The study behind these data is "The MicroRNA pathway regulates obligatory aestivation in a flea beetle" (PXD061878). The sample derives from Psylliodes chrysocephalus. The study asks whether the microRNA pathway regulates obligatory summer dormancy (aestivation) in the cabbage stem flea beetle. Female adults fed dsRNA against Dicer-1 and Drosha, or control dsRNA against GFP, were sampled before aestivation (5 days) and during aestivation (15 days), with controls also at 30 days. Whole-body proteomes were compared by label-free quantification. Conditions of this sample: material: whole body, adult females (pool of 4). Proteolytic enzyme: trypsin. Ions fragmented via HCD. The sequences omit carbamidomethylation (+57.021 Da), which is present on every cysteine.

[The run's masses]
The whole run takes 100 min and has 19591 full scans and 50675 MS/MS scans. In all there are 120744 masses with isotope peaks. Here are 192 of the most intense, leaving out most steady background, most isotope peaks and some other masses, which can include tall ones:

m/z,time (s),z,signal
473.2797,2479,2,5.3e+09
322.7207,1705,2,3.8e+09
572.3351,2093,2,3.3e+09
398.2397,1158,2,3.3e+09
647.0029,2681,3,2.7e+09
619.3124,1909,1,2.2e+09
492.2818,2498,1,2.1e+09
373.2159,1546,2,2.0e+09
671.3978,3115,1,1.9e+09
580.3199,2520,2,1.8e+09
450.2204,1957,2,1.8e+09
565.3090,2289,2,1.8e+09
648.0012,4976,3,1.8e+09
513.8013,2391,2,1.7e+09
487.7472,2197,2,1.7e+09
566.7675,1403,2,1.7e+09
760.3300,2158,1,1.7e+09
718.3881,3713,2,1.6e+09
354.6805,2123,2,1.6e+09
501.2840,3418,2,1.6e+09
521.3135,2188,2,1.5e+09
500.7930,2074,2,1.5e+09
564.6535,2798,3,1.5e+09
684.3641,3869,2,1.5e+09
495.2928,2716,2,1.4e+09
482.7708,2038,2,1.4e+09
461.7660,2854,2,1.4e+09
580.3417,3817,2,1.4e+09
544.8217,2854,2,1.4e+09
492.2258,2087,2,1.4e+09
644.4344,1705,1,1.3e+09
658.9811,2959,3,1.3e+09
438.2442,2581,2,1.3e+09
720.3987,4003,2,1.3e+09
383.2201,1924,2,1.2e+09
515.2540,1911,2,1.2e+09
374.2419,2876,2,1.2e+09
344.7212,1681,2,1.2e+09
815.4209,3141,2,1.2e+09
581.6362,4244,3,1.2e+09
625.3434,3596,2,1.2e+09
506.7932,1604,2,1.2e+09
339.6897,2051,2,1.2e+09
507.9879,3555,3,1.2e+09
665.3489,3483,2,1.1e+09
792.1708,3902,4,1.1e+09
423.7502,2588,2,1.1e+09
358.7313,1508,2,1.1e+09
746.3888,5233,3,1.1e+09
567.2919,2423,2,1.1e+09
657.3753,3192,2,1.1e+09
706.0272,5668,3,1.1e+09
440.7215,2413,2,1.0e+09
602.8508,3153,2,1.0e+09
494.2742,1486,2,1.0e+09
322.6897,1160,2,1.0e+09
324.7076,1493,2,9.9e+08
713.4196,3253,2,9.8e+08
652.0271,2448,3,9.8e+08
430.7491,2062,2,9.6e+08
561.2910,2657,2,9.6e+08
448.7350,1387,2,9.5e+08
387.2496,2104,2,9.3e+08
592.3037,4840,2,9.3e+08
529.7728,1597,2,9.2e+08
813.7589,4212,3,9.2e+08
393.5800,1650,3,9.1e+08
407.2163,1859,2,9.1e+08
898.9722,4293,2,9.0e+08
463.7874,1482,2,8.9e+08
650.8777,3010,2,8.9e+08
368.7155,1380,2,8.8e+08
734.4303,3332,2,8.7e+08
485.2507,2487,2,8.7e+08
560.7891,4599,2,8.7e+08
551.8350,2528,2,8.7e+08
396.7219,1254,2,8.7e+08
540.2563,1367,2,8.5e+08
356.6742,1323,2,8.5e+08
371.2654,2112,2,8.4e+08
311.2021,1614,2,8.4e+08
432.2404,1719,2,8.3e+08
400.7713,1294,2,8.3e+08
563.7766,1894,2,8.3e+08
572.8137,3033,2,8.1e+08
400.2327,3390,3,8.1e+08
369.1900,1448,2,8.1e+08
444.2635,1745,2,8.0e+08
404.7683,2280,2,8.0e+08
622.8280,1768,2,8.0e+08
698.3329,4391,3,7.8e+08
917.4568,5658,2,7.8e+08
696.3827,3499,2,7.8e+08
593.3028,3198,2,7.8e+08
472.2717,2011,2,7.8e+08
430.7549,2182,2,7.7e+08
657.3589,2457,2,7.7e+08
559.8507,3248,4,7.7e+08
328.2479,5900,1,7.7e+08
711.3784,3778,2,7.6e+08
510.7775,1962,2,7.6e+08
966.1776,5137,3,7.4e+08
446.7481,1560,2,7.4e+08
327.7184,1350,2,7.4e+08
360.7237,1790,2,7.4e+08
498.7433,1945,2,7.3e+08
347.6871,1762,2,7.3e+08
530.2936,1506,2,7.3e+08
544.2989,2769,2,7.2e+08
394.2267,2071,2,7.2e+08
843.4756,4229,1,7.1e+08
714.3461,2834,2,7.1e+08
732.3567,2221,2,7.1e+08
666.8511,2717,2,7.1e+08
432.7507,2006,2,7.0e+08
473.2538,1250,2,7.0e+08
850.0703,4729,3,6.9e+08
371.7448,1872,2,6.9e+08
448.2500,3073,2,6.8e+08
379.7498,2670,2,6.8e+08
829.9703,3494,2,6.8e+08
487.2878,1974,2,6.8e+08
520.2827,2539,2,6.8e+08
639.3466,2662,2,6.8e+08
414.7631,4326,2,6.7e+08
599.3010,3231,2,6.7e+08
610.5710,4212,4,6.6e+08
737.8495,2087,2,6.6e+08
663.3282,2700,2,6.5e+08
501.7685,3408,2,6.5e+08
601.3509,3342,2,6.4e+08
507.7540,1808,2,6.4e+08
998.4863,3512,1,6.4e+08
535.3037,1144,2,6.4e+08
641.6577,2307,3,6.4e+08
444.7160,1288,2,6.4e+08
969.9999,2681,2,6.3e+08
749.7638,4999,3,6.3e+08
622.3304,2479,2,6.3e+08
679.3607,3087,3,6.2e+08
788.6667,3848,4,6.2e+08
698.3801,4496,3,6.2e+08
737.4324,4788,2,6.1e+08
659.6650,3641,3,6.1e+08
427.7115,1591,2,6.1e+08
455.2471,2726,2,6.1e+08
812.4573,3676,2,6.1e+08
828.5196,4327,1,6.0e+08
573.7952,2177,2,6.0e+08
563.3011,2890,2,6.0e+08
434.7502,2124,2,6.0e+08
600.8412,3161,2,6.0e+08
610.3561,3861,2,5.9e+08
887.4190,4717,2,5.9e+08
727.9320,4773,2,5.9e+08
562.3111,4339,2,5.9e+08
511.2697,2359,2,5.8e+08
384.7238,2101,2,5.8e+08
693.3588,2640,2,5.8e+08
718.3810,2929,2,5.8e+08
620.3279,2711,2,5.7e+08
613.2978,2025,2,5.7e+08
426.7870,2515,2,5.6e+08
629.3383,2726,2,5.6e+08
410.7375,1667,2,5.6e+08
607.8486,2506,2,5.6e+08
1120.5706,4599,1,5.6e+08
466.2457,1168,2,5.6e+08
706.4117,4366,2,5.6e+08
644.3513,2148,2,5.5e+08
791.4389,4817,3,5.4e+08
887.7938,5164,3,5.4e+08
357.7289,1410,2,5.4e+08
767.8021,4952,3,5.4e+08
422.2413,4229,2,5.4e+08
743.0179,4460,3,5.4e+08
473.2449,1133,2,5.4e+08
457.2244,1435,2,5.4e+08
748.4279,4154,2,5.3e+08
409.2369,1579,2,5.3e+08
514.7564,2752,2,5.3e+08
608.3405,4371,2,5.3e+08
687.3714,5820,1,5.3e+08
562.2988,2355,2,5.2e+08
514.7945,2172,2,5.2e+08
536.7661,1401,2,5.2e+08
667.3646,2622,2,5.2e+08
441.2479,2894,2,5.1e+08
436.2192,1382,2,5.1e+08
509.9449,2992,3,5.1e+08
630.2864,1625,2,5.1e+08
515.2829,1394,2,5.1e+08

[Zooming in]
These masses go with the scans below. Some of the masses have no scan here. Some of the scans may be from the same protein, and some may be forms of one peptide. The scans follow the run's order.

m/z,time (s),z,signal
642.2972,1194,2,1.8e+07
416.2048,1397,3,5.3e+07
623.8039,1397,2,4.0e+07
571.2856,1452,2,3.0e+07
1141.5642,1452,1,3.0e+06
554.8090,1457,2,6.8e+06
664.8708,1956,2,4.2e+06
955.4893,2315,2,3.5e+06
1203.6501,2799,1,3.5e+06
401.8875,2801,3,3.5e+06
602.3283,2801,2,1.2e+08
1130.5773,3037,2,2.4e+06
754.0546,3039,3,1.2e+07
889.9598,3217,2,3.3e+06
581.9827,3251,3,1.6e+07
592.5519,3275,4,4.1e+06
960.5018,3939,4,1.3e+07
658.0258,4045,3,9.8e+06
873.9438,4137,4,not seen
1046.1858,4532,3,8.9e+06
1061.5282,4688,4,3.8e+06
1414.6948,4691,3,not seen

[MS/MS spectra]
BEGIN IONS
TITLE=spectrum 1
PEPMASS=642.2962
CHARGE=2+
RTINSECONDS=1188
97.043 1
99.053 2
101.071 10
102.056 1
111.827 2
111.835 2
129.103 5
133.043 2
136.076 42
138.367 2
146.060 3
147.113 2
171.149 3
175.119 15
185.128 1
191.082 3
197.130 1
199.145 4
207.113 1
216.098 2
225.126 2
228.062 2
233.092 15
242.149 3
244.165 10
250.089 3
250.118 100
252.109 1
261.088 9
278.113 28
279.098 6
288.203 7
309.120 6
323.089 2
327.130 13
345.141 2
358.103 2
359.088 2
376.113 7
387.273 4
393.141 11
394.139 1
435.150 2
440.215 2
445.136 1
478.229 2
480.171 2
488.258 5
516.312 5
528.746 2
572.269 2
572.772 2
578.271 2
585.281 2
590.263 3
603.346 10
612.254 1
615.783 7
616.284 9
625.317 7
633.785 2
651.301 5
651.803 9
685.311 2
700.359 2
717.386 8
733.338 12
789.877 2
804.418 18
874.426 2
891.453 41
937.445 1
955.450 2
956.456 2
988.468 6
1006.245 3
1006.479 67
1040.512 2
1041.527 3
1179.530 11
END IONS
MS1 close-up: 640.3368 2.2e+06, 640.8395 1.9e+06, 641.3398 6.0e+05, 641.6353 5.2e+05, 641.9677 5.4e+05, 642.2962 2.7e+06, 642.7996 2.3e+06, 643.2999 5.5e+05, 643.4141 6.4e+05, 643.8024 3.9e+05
Call: NYDSSNSEVLR
Probability correct: 99%
Assignments:
102.056: E immonium
136.076: Y immonium
175.119: y1+
250.118: a2+
261.088: b2-NH3+
278.113: b2+
279.098: int YD
288.203: y2+
376.113: b3-NH3+
387.273: y3+
393.141: b3+
480.171: b4+
516.312: y4+
585.281: y10++
603.346: y5+
633.785: precursor-NH3++
700.359: y6-NH3+
717.386: y6+
804.418: y7+
874.426: y8-NH3+
891.453: y8+
988.468: y9-H2O+
1006.479: y9+

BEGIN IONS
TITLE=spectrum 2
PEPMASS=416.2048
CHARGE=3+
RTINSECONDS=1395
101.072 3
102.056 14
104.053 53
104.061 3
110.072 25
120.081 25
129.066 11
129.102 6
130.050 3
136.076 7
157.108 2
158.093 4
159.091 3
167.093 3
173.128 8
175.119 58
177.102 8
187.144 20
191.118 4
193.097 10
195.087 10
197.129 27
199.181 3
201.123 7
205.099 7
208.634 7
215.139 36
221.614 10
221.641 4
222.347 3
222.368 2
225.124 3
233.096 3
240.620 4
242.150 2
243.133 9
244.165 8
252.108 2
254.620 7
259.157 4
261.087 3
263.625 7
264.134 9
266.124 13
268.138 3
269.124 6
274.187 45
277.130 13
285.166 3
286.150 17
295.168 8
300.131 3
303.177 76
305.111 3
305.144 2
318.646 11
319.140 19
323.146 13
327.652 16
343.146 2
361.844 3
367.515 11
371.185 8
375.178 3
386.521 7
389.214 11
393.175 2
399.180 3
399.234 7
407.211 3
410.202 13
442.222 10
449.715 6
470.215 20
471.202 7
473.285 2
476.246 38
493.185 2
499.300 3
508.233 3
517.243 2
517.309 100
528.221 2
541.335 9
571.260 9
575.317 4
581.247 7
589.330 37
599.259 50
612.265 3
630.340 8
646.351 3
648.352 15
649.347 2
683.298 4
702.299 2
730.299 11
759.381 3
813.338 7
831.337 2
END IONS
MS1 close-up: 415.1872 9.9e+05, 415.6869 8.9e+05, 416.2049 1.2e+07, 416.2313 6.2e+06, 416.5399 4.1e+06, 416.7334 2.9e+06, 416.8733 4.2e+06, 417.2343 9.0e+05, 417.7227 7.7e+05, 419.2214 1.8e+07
Call: AGHGFEMTIQR
Probability correct: 99%
Assignments:
101.072: a2+
102.056: E immonium
104.053: M immonium
110.072: H immonium
120.081: F immonium
129.066: b2+
157.108: y1-H2O+
158.093: y1-NH3+
167.093: int GH-CO
175.119: y1+
177.102: int GF-CO
187.144: int TI-CO
195.087: int GH
197.129: int TI-H2O
205.099: int GF
208.634: y3++
215.139: int TI
233.096: int MT
242.150: int IQ
252.108: int GHG
259.157: y4++
266.124: b3+
285.166: y2-H2O+
286.150: y2-NH3+
300.131: b6++
303.177: y2+
323.146: b4+
399.180: int GHGF
399.234: y3-NH3+
410.202: precursor-H2O+++
442.222: a5+
470.215: b5+
471.202: int HGFE
499.300: y4-H2O+
517.309: y4+
571.260: a6+
581.247: b6-H2O+
599.259: b6+
630.340: y5-H2O+
648.352: y5+
702.299: a7+
730.299: b7+
759.381: y6-H2O+
813.338: b8-H2O+
831.337: b8+

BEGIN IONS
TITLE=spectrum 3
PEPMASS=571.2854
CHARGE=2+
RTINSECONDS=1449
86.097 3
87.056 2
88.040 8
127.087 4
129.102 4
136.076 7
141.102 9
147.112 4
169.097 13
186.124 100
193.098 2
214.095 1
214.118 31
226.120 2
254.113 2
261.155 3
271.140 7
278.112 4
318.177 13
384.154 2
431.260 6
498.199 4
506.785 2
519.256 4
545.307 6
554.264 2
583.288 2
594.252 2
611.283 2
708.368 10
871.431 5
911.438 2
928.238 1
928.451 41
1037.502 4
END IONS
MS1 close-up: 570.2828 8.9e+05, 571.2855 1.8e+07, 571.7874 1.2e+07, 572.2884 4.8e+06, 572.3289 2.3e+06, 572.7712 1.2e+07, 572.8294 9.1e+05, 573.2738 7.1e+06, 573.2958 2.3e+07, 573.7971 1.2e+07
Call: NVGYYNIGNK
Probability correct: 99%
Assignments:
86.097: L/I immonium
87.056: a1+
129.102: y1-H2O+
136.076: Y immonium
147.112: y1+
186.124: a2+
214.118: b2+
254.113: b3-NH3+
261.155: y2+
271.140: b3+
278.112: int YN
318.177: y3+
384.154: int GYY
431.260: y4+
498.199: int GYYN
545.307: y5+
554.264: int YYNI
708.368: y6+
871.431: y7+
928.451: y8+

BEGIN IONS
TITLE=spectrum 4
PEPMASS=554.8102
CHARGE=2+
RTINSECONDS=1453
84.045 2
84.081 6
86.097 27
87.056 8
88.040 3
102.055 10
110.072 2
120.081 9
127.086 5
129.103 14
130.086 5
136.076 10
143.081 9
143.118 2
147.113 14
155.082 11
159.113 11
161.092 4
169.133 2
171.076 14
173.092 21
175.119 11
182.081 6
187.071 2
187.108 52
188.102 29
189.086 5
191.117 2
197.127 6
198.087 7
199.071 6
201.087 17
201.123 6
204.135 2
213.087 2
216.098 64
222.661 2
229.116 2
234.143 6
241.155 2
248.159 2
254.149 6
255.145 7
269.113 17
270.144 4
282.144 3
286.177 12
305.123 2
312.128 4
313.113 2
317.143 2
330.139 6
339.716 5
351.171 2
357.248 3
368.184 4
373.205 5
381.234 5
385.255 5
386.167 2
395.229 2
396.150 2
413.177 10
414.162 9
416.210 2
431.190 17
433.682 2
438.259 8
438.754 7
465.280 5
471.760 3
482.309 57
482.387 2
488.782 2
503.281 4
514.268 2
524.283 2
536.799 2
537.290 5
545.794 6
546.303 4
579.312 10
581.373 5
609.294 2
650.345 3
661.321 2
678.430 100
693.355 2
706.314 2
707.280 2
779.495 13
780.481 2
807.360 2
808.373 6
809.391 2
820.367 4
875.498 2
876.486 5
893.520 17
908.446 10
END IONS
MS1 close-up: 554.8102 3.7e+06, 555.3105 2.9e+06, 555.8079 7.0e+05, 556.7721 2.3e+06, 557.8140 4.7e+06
Call: NTNTPVPPIR
Probability correct: 99%
Assignments:
86.097: L/I immonium
87.056: a1+
169.133: int PV-CO
175.119: y1+
188.102: a2+
197.127: int PV
198.087: b2-H2O+
199.071: b2-NH3+
216.098: b2+
312.128: b3-H2O+
313.113: b3-NH3+
317.143: int TNT
330.139: b3+
339.716: y6++
381.234: y7-H2O++
385.255: y3+
395.229: int TPVP
413.177: b4-H2O+
414.162: b4-NH3+
431.190: b4+
438.259: y8-H2O++
438.754: y8-NH3++
465.280: y4-NH3+
482.309: y4+
488.782: y9-H2O++
581.373: y5+
609.294: b6-H2O+
678.430: y6+
876.486: y8-NH3+
893.520: y8+

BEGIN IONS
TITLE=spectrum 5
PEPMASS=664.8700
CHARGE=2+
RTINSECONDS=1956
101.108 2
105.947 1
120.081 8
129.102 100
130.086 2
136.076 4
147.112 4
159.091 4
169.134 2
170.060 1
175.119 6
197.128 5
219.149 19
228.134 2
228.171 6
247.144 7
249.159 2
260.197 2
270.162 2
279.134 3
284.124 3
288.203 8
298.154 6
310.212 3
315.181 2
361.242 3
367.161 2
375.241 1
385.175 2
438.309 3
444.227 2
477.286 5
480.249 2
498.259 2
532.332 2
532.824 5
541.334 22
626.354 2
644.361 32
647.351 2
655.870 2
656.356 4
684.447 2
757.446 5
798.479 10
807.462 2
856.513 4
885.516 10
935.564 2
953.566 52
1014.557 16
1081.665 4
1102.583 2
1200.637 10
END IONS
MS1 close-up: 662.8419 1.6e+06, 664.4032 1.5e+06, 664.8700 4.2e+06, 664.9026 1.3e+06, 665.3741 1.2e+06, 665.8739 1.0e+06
Call: KWESPLTQAIR
Probability correct: 99%
Assignments:
101.108: a1+
159.091: W immonium
175.119: y1+
288.203: y2+
298.154: b2-NH3+
315.181: b2+
444.227: b3+
655.870: precursor-H2O++
656.356: precursor-NH3++
798.479: y7+
885.516: y8+
1014.557: y9+
1200.637: y10+
Probably co-isolated: FVKPVIPGETLK (2+), giving y1+ 147.112, b2+ 247.144, y2+ 260.197, y3+ 361.242, b3+ 375.241, y6+ 644.361, b6+ 684.447, y7+ 757.446, y8+ 856.513, y9+ 953.566, y10+ 1081.665

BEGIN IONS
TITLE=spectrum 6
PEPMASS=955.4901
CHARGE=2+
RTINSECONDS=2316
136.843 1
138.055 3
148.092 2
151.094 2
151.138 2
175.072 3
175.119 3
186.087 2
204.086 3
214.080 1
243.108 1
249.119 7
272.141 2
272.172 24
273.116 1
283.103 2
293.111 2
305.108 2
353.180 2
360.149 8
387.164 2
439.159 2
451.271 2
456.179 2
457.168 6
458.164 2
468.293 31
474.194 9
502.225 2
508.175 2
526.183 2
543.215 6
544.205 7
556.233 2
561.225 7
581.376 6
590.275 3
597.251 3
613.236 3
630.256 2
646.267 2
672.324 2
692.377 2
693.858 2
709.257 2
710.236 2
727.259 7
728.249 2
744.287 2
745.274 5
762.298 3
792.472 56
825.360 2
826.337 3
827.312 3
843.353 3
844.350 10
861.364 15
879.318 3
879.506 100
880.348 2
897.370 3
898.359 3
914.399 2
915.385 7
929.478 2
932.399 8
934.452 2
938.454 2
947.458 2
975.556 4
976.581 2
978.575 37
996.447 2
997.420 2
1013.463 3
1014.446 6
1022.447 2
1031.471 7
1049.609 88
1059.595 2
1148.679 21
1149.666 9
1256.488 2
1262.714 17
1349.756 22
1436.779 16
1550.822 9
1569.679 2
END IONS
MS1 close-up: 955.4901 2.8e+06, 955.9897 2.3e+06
Call: SSGQNSSNVAVSPNLPVPR
Probability correct: 99%
Assignments:
175.072: b2+
175.119: y1+
186.087: int GQ
214.080: b3-H2O+
243.108: int QN
272.172: y2+
360.149: b4+
387.164: int SGQN
451.271: y4-NH3+
456.179: b5-H2O+
457.168: b5-NH3+
468.293: y4+
474.194: b5+
543.215: b6-H2O+
544.205: b6-NH3+
561.225: b6+
581.376: y5+
630.256: b7-H2O+
744.287: b8-H2O+
745.274: b8-NH3+
762.298: b8+
792.472: y7+
843.353: b9-H2O+
844.350: b9-NH3+
861.364: b9+
879.506: y8+
914.399: b10-H2O+
915.385: b10-NH3+
932.399: b10+
978.575: y9+
1013.463: b11-H2O+
1014.446: b11-NH3+
1031.471: b11+
1049.609: y10+
1148.679: y11+
1262.714: y12+
1349.756: y13+
1436.779: y14+
1550.822: y15+

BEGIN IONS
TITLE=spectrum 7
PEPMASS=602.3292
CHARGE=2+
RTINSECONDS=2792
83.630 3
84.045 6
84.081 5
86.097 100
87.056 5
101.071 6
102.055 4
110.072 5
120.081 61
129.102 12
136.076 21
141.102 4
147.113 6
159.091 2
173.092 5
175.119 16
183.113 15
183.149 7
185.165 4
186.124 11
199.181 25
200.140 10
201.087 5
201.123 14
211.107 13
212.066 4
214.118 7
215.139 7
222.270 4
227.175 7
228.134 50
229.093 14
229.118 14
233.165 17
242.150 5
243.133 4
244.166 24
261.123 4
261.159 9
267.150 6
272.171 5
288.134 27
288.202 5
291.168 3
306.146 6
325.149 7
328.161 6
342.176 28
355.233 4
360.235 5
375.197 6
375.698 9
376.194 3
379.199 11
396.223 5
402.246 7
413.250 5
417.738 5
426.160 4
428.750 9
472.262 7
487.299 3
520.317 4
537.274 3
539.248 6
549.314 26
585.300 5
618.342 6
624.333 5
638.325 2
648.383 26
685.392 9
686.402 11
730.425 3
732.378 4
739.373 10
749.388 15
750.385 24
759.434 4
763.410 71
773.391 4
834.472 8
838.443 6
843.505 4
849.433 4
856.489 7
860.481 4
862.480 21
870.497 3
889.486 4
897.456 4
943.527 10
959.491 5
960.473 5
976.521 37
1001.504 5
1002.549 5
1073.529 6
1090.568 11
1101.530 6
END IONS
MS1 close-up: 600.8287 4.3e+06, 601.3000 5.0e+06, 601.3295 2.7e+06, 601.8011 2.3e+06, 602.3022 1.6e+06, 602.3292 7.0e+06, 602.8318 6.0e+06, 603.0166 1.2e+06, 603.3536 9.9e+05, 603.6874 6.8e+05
Call: INNVDVFNLR
Probability correct: 99%
Assignments:
86.097: L/I immonium
87.056: N immonium
120.081: F immonium
175.119: y1+
186.124: int NV-CO
200.140: a2+
211.107: b2-NH3+
214.118: int NV
228.134: b2+
229.093: int NN
288.202: y2+
325.149: b3-NH3+
328.161: int NNV
342.176: b3+
402.246: y3+
537.274: y9-NH3++
539.248: b5-NH3+
549.314: y4+
648.383: y5+
763.410: y6+
862.480: y7+
959.491: y8-NH3+
976.521: y8+
1073.529: y9-NH3+
1090.568: y9+
Probably co-isolated: LFSPNQLISGK (2+), giving y1+ 147.113, b2+ 261.159, y3+ 291.168, y7+ 759.434, y8+ 856.489, y9+ 943.527

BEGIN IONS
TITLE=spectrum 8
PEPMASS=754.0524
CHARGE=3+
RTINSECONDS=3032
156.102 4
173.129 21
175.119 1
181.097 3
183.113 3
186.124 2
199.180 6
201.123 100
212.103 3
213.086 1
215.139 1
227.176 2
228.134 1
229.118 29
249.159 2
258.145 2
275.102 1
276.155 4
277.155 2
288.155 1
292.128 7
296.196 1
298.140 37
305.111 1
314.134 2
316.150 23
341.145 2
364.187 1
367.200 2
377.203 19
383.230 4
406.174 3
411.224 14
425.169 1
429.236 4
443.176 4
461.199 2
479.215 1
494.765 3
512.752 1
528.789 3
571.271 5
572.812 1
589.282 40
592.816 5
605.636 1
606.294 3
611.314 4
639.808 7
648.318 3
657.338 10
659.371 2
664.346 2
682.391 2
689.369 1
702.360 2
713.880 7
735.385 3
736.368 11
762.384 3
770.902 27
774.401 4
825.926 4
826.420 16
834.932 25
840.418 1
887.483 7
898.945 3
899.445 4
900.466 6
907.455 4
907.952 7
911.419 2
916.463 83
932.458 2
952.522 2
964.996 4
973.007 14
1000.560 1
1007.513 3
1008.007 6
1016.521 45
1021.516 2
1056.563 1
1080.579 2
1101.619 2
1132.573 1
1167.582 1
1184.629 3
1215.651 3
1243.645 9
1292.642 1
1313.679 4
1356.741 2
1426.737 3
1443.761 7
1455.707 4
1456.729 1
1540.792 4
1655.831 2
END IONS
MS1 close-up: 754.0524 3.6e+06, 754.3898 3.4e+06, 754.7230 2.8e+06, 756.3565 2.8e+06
Call: DISIYQNLEQRPTIPDTEK
Probability correct: 99%
Assignments:
201.123: a2+
213.086: int PD
215.139: int TI
228.134: int NL
229.118: b2+
249.159: int IY-CO
258.145: y2-H2O+
276.155: y2+
277.155: int IY
288.155: a3+
292.128: int YQ
298.140: b3-H2O+
314.134: int PDT
316.150: b3+
364.187: int SIY
377.203: y3+
406.174: int YQN
411.224: b4-H2O+
429.236: b4+
443.176: int PDTE
528.789: y9++
571.271: y5-H2O+
589.282: y5+
592.816: y10++
657.338: y11++
702.360: y6+
713.880: y12++
762.384: y13-NH3++
770.902: y13++
825.926: y14-H2O++
826.420: y14-NH3++
834.932: y14++
900.466: y8+
907.455: y15-H2O++
907.952: y15-NH3++
916.463: y15++
973.007: y16++
1007.513: y17-H2O++
1008.007: y17-NH3++
1016.521: y17++
1056.563: y9+
1184.629: y10+
1313.679: y11+
1540.792: y13+

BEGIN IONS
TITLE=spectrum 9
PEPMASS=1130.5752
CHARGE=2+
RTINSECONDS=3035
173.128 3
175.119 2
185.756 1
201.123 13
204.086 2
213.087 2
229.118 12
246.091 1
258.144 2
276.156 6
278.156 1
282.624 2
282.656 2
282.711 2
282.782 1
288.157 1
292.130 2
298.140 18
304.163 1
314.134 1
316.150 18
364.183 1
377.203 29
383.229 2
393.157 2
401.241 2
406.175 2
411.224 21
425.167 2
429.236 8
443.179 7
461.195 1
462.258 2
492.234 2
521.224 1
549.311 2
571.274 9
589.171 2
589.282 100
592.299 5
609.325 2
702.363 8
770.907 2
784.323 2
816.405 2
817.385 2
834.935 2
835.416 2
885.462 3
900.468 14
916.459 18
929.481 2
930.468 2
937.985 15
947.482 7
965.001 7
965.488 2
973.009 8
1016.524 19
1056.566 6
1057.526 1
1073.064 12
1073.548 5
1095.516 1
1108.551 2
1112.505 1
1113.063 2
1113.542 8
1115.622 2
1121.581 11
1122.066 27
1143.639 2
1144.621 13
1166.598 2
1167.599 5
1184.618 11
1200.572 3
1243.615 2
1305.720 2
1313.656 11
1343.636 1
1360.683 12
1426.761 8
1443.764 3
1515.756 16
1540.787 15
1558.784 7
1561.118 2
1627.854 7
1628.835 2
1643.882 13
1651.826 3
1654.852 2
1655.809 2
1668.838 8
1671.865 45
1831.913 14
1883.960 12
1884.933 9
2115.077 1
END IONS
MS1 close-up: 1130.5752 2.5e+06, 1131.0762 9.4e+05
The same neutral mass as scan 8, in a different charge state and at about the same time. The peaks in common include scan 8's y10+, y11+, y13+, y13++, y14++, y15++, y16++ and y17++.
Call: DISIYQNLEQRPTIPDTEK
Probability correct: 99%
Assignments:
201.123: a2+
213.087: int PD
229.118: b2+
258.144: y2-H2O+
276.156: y2+
288.157: a3+
292.130: int YQ
298.140: b3-H2O+
314.134: int PDT
316.150: b3+
364.183: int SIY
377.203: y3+
401.241: a4+
406.175: int YQN
411.224: b4-H2O+
429.236: b4+
443.179: int PDTE
492.234: y4+
571.274: y5-H2O+
589.282: y5+
592.299: b5+
702.363: y6+
770.907: y13++
817.385: b7-NH3+
834.935: y14++
900.468: y8+
916.459: y15++
929.481: b8-H2O+
930.468: b8-NH3+
947.482: b8+
973.009: y16++
1016.524: y17++
1056.566: y9+
1057.526: b18++
1073.064: y18++
1121.581: precursor-H2O++
1122.066: precursor-NH3++
1166.598: y10-H2O+
1167.599: y10-NH3+
1184.618: y10+
1313.656: y11+
1343.636: b11-NH3+
1360.683: b11+
1426.761: y12+
1540.787: y13+
1558.784: b13+
1643.882: a14+
1651.826: y14-NH3+
1654.852: b14-NH3+
1668.838: y14+
1671.865: b14+
1831.913: y15+
1883.960: b16+

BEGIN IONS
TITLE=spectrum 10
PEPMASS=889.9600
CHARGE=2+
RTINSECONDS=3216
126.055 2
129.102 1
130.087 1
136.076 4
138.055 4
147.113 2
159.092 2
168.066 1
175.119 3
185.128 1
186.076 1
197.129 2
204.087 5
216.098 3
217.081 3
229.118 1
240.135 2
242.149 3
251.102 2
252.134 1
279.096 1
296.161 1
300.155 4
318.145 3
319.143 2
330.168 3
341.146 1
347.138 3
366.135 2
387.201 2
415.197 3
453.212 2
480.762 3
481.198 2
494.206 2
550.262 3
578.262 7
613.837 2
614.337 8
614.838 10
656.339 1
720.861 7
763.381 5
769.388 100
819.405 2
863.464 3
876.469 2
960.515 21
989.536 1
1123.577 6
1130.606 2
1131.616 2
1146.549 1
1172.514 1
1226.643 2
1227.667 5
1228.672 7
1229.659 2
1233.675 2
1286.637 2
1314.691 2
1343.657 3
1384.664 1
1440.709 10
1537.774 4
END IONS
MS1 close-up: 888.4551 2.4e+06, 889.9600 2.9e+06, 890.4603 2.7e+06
Call: AAVPPGYYPPSVLYER
Probability correct: 99%
Assignments:
136.076: Y immonium
175.119: y1+
197.129: int VP
242.149: b3+
252.134: int PPG
318.145: int PGY
415.197: int PPGY
480.762: y8++
578.262: int PPGYY
656.339: b7+
720.861: y12++
769.388: y13++
819.405: b8+
863.464: y7+
960.515: y8+
1123.577: y9+
1286.637: y10+
1343.657: y11+
1440.709: y12+
1537.774: y13+

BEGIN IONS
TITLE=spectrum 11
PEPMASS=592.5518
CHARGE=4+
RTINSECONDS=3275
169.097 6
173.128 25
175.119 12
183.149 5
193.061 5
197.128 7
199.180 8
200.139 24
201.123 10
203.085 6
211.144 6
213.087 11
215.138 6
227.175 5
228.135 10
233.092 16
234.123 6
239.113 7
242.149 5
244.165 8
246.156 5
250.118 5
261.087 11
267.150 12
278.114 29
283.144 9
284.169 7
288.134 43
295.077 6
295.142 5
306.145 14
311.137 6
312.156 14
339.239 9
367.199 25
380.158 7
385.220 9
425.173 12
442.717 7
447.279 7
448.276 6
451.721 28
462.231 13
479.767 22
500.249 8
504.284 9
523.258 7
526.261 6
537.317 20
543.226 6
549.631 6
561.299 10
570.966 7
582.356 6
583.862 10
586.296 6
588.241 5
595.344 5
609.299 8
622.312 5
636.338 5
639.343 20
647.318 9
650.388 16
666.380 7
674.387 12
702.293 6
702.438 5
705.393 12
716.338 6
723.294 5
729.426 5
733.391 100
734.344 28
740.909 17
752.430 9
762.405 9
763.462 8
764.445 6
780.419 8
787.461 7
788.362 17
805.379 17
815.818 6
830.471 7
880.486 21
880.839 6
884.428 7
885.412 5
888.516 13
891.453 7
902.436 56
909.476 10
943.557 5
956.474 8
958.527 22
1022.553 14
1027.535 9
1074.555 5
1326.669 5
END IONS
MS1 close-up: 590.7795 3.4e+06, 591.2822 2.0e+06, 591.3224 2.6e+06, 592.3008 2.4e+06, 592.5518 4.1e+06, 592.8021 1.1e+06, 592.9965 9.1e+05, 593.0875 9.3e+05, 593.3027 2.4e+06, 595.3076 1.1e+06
Call: YNFYNPLKPDVLPASFDTHK as its M+1 isotope
Probability correct: 99%
Assignments:
250.118: a2+
261.087: b2-NH3+
267.150: y2-NH3+
278.114: b2+
284.169: y2+
288.134: int ASF-H2O
306.145: int ASF
312.156: int PDV
339.239: int PLK
385.220: y3+
442.717: y8-H2O++
451.721: y8++
500.249: y4+
588.241: b4+
647.318: y5+
650.388: int PLKPDV
702.293: b5+
716.338: y6-H2O+
734.344: y6+
788.362: y7-NH3+
805.379: y7+
884.428: y8-H2O+
885.412: y8-NH3+
902.436: y8+
1326.669: y12+

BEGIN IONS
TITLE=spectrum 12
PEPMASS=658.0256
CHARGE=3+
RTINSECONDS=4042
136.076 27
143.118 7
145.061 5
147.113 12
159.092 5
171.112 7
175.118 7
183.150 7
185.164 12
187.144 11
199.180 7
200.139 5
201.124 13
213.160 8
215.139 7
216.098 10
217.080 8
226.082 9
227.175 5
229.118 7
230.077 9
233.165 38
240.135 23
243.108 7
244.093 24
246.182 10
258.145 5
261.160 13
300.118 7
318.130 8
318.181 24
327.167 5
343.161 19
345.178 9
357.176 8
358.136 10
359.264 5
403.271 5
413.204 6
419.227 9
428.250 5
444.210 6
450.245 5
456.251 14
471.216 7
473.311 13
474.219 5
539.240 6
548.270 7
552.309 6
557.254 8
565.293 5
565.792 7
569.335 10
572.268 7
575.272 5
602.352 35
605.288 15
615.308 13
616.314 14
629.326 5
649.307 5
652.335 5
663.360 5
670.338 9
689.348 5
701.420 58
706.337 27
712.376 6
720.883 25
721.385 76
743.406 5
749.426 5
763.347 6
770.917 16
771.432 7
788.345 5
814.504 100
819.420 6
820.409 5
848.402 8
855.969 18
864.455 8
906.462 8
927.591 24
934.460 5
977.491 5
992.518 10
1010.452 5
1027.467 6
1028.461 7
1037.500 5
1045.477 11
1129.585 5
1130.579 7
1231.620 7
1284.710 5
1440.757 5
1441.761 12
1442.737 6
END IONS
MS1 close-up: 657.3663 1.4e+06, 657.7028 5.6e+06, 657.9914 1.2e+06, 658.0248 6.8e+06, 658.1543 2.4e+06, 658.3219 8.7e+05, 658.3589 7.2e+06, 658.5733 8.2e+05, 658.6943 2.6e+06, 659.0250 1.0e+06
Call: GSLSETIDNQILVENIVK
Probability correct: 99%
Assignments:
145.061: b2+
147.113: y1+
240.135: b3-H2O+
246.182: y2+
258.145: b3+
300.118: int SET-H2O
318.130: int SET
327.167: b4-H2O+
343.161: int IDN
345.178: b4+
357.176: int ENI
358.136: int DNQ
359.264: y3+
444.210: int TIDN
473.311: y4+
474.219: b5+
557.254: b6-H2O+
575.272: b6+
602.352: y5+
670.338: b7-H2O+
701.420: y6+
814.504: y7+
927.591: y8+
1027.467: b10-H2O+
1028.461: b10-NH3+
1045.477: b10+
1284.710: y11+

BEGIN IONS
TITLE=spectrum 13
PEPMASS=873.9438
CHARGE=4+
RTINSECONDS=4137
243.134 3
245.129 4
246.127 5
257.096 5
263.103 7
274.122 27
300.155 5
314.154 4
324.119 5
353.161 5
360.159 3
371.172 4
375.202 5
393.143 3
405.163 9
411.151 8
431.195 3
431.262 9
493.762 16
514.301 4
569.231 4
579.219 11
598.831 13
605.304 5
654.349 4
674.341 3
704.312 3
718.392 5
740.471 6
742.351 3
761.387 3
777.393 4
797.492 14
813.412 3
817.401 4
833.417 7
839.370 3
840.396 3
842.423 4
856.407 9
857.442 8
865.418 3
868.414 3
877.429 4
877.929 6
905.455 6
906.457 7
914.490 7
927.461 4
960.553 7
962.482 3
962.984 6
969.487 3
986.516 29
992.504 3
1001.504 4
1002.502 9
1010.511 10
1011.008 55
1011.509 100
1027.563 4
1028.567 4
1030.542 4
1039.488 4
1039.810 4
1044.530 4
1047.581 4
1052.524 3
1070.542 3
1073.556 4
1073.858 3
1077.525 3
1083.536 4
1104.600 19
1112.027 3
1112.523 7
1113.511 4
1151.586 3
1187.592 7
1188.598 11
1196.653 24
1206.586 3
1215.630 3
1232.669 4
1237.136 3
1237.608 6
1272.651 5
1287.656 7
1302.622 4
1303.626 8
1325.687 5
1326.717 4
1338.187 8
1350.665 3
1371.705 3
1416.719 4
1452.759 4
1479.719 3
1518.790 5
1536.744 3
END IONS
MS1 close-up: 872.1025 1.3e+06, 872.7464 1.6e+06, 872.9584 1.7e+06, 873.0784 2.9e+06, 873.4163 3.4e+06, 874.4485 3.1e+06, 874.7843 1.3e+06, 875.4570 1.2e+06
Call: LCMLDALTTASERPYSPFIEPLPQEEKVEK as its M+1 isotope
Probability correct: 90%
Assignments:
246.127: a2+
274.122: b2+
300.155: int LDA
360.159: int MLD
405.163: b3+
431.195: int MLDA
493.762: y8++
598.831: y10++
654.349: y11-H2O++
704.312: b6+
817.401: b7+
969.487: y8-NH3+
986.516: y8+
1073.556: y28+++
1196.653: y10+
1237.136: y21++
1287.656: y22++
1325.687: y11+
1338.187: y23++

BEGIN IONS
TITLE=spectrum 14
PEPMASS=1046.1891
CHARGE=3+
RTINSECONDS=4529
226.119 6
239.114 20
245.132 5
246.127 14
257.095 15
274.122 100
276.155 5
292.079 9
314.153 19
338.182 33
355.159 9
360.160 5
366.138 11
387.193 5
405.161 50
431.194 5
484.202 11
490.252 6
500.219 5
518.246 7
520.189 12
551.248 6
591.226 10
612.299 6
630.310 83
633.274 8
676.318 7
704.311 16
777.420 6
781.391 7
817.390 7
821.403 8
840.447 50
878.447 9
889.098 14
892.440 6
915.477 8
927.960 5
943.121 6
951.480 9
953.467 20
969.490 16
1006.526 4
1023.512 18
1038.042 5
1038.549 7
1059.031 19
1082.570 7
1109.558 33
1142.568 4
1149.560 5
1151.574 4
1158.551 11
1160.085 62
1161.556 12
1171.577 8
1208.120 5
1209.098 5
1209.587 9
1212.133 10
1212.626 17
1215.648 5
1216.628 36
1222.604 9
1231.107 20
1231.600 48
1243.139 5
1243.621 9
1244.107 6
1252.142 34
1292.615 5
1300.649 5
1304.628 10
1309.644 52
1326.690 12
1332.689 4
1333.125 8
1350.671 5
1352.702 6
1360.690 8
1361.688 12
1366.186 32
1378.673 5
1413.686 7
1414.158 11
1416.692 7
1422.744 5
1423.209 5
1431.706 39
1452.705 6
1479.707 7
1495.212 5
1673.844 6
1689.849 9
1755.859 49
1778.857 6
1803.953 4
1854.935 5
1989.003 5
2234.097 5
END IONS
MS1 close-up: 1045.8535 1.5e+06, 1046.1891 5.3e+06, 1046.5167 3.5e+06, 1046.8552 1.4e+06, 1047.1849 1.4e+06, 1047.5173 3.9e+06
Call: LCMLDALTTASERPYSPFIEPLPQEEK as its M+1 isotope
Probability correct: 99%
Assignments:
226.119: int PQ
245.132: int ML
246.127: a2+
274.122: b2+
276.155: y2+
292.079: int CM
355.159: int PQE
360.160: int MLD
387.193: y3-H2O+
405.161: b3+
431.194: int MLDA
484.202: int PQEE
490.252: a4+
518.246: b4+
520.189: int CMLD
612.299: y5-H2O+
630.310: y5+
633.274: b5+
676.318: a6+
704.311: b6+
817.390: b7+
840.447: y7+
915.477: y15++
951.480: y8-H2O+
969.490: y8+
1023.512: y17++
1059.031: y18++
1082.570: y9+
1109.558: y19++
1151.574: y20-NH3++
1160.085: y20++
1208.120: y21-NH3++
1212.626: y10-NH3+
1216.628: y21++
1243.139: y22-H2O++
1243.621: y22-NH3++
1252.142: y22++
1300.649: y23-H2O++
1309.644: y23++
1326.690: y11+
1366.186: b24++
1423.209: y25-NH3++
1431.706: y25++
1495.212: b26++
1673.844: y14+

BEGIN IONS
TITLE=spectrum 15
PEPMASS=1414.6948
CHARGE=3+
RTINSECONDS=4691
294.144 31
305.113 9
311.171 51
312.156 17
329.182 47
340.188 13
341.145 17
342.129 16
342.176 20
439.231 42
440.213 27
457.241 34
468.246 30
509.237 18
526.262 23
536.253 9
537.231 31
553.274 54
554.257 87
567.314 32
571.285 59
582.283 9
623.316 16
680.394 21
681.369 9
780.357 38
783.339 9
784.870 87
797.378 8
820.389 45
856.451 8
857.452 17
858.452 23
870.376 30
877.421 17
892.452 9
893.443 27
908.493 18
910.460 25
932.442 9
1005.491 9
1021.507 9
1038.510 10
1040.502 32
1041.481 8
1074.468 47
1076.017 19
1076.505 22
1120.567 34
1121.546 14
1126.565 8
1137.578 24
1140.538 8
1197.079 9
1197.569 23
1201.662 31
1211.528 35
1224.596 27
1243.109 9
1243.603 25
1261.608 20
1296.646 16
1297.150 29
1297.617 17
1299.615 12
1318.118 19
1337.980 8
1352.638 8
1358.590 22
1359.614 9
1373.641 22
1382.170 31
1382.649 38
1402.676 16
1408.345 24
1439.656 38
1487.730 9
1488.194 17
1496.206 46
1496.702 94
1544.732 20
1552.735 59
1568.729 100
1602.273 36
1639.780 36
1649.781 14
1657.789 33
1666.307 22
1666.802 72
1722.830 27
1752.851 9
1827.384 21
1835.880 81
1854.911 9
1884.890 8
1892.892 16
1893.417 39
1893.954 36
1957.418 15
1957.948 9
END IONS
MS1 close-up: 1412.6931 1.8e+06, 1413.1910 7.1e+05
Call: QTVQNPEIQVILDQNQNQAAQQLAPLFHGFSCSFQNK as its M+1 isotope
Probability correct: 70%
Other possibilities: QTVQNPEIQ(+0.98)VILDQNQNQAAQQLAPLFHGFSCSFQNK 20%
Assignments, taking the likeliest candidate:
311.171: b3-H2O+
312.156: y5++
329.182: b3+
340.188: int PEI
341.145: int NPE
342.176: int VQN
439.231: b4-H2O+
440.213: b4-NH3+
457.241: b4+
468.246: int PEIQ
553.274: b5-H2O+
554.257: b5-NH3+
567.314: int PEIQV
571.285: b5+
623.316: y5+
680.394: int PEIQVI
780.357: b7-NH3+
783.339: y6+
784.870: y13++
797.378: b7+
820.389: y14++
870.376: y7+
892.452: b8-H2O+
893.443: b8-NH3+
910.460: b8+
932.442: y16-NH3++
1021.507: b9-NH3+
1038.510: b9+
1040.502: y18++
1074.468: y9+
1076.017: y19++
1120.567: b10-NH3+
1137.578: b10+
1197.079: y21++
1211.528: y10+
1318.118: y23++
1358.590: y11+
1373.641: y24-NH3++
1382.170: y24++
1408.345: precursor-H2O+++
1439.656: y25++
1496.206: y26++
1496.702: y26++ iso1
1552.735: y27++
1568.729: y13+
1602.273: y28++
1639.780: y14+
1657.789: y29-NH3++
1666.307: y29++
1666.802: y29++ iso1
1722.830: y30++
1752.851: y15+
1827.384: y32-NH3++
1835.880: y32++
1892.892: y33++

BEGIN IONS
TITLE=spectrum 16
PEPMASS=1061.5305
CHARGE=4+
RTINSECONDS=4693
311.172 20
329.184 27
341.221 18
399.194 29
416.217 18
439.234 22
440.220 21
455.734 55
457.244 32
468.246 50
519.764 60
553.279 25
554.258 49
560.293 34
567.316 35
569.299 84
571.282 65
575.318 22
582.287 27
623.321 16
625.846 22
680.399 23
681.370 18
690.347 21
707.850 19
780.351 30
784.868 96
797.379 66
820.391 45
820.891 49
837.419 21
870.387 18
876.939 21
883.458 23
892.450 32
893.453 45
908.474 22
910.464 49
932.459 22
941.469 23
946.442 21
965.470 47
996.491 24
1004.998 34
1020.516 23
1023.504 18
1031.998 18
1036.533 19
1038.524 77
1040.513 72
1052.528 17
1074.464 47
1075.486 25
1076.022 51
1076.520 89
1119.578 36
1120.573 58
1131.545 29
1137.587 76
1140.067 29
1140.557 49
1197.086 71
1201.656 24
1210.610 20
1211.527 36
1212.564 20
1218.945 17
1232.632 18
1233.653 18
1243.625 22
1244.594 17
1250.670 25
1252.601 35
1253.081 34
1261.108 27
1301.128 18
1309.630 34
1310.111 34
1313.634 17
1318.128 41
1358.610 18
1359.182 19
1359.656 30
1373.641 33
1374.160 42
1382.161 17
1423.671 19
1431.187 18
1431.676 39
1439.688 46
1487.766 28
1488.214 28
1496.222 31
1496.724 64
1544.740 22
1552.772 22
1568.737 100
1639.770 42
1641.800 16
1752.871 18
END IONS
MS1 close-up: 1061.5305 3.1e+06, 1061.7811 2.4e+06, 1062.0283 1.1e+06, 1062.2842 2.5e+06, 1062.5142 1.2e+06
Call: QTVQNPEIQVILDQNQNQAAQQLAPLFHGFSCSFQNK as its M+2 isotope
Probability correct: 99%
Assignments:
311.172: b3-H2O+
329.184: b3+
341.221: int IQV
439.234: b4-H2O+
440.220: b4-NH3+
457.244: b4+
468.246: int PEIQ
553.279: b5-H2O+
554.258: b5-NH3+
567.316: int PEIQV
571.282: b5+
623.321: y5+
680.399: int PEIQVI
780.351: b7-NH3+
784.868: y13++
797.379: b7+
820.391: y14++
820.891: y14++ iso1
870.387: y7+
876.939: y15++
892.450: b8-H2O+
893.453: b8-NH3+
910.464: b8+
932.459: y16-NH3++
996.491: y17-NH3++
1004.998: y17++
1020.516: b9-H2O+
1031.998: y18-NH3++
1038.524: b9+
1040.513: y18++
1074.464: y9+
1076.022: y19++
1076.520: y19++ iso1
1119.578: b10-H2O+
1120.573: b10-NH3+
1131.545: y20-NH3++
1137.587: b10+
1140.067: y20++
1197.086: y21++
1211.527: y10+
1233.653: b11-NH3+
1250.670: b11+
1252.601: y22-NH3++
1261.108: y22++
1309.630: y23-NH3++
1318.128: y23++
1358.610: y11+
1373.641: y24-NH3++
1382.161: y24++
1439.688: y25++
1496.222: y26++
1496.724: y26++ iso1
1552.772: y27++
1568.737: y13+
1639.770: y14+
1752.871: y15+

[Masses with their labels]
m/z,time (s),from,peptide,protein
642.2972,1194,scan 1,NYDSSNSEVLR,PDZ and LIM domain protein Zasp (A0A9P0CZ39)
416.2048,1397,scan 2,AGHGFEMTIQR,PDZ and LIM domain protein Zasp (A0A9P0CZ39)
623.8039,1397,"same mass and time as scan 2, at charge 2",AGHGFEMTIQR,PDZ and LIM domain protein Zasp (A0A9P0CZ39)
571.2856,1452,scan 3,NVGYYNIGNK,PDZ and LIM domain protein Zasp (A0A9P0CZ39)
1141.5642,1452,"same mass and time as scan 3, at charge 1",NVGYYNIGNK,PDZ and LIM domain protein Zasp (A0A9P0CZ39)
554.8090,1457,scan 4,NTNTPVPPIR,PDZ and LIM domain protein Zasp (A0A9P0CZ39)
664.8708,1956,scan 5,KWESPLTQAIR,PDZ and LIM domain protein Zasp (A0A9P0CZ39)
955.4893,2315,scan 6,SSGQNSSNVAVSPNLPVPR,PDZ and LIM domain protein Zasp (A0A9P0CZ39)
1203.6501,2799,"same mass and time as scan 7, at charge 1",INNVDVFNLR,PDZ and LIM domain protein Zasp (A0A9P0CZ39)
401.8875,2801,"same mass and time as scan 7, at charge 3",INNVDVFNLR,PDZ and LIM domain protein Zasp (A0A9P0CZ39)
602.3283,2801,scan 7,INNVDVFNLR,PDZ and LIM domain protein Zasp (A0A9P0CZ39)
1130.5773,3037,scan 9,DISIYQNLEQRPTIPDTEK,PDZ and LIM domain protein Zasp (A0A9P0CZ39)
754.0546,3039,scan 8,DISIYQNLEQRPTIPDTEK,PDZ and LIM domain protein Zasp (A0A9P0CZ39)
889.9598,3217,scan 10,AAVPPGYYPPSVLYER,PDZ and LIM domain protein Zasp (A0A9P0CZ39)
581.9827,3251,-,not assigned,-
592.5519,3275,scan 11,YNFYNPLKPDVLPASFDTHK as its M+1 isotope,PDZ and LIM domain protein Zasp (A0A9P0CZ39)
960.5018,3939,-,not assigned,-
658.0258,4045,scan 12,GSLSETIDNQILVENIVK,PDZ and LIM domain protein Zasp (A0A9P0CZ39)
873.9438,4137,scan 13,LCMLDALTTASERPYSPFIEPLPQEEKVEK as its M+1 isotope,PDZ and LIM domain protein Zasp (A0A9P0CZ39)
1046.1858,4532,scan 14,LCMLDALTTASERPYSPFIEPLPQEEK as its M+1 isotope,PDZ and LIM domain protein Zasp (A0A9P0CZ39)
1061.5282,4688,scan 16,QTVQNPEIQVILDQNQNQAAQQLAPLFHGFSCSFQNK as its M+2 isotope,PDZ and LIM domain protein Zasp (A0A9P0CZ39)
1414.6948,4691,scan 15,QTVQNPEIQVILDQNQNQAAQQLAPLFHGFSCSFQNK as its M+1 isotope (uncertain),PDZ and LIM domain protein Zasp (A0A9P0CZ39)

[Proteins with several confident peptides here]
- Scans 1, 2, 3, 4, 5, 6, 7, 8, 9, 10, 11, 12, 13, 14, 15 and 16: 14 peptides of PDZ and LIM domain protein Zasp (PSYICH_LOCUS8488, A0A9P0CZ39). These scans cover residues 21-30, 41-51, 163-173, 276-285, 485-502, 515-533, 556-585, 649-658, 678-707, 711-730, 732-747 and 771-807 of its 1545 residues.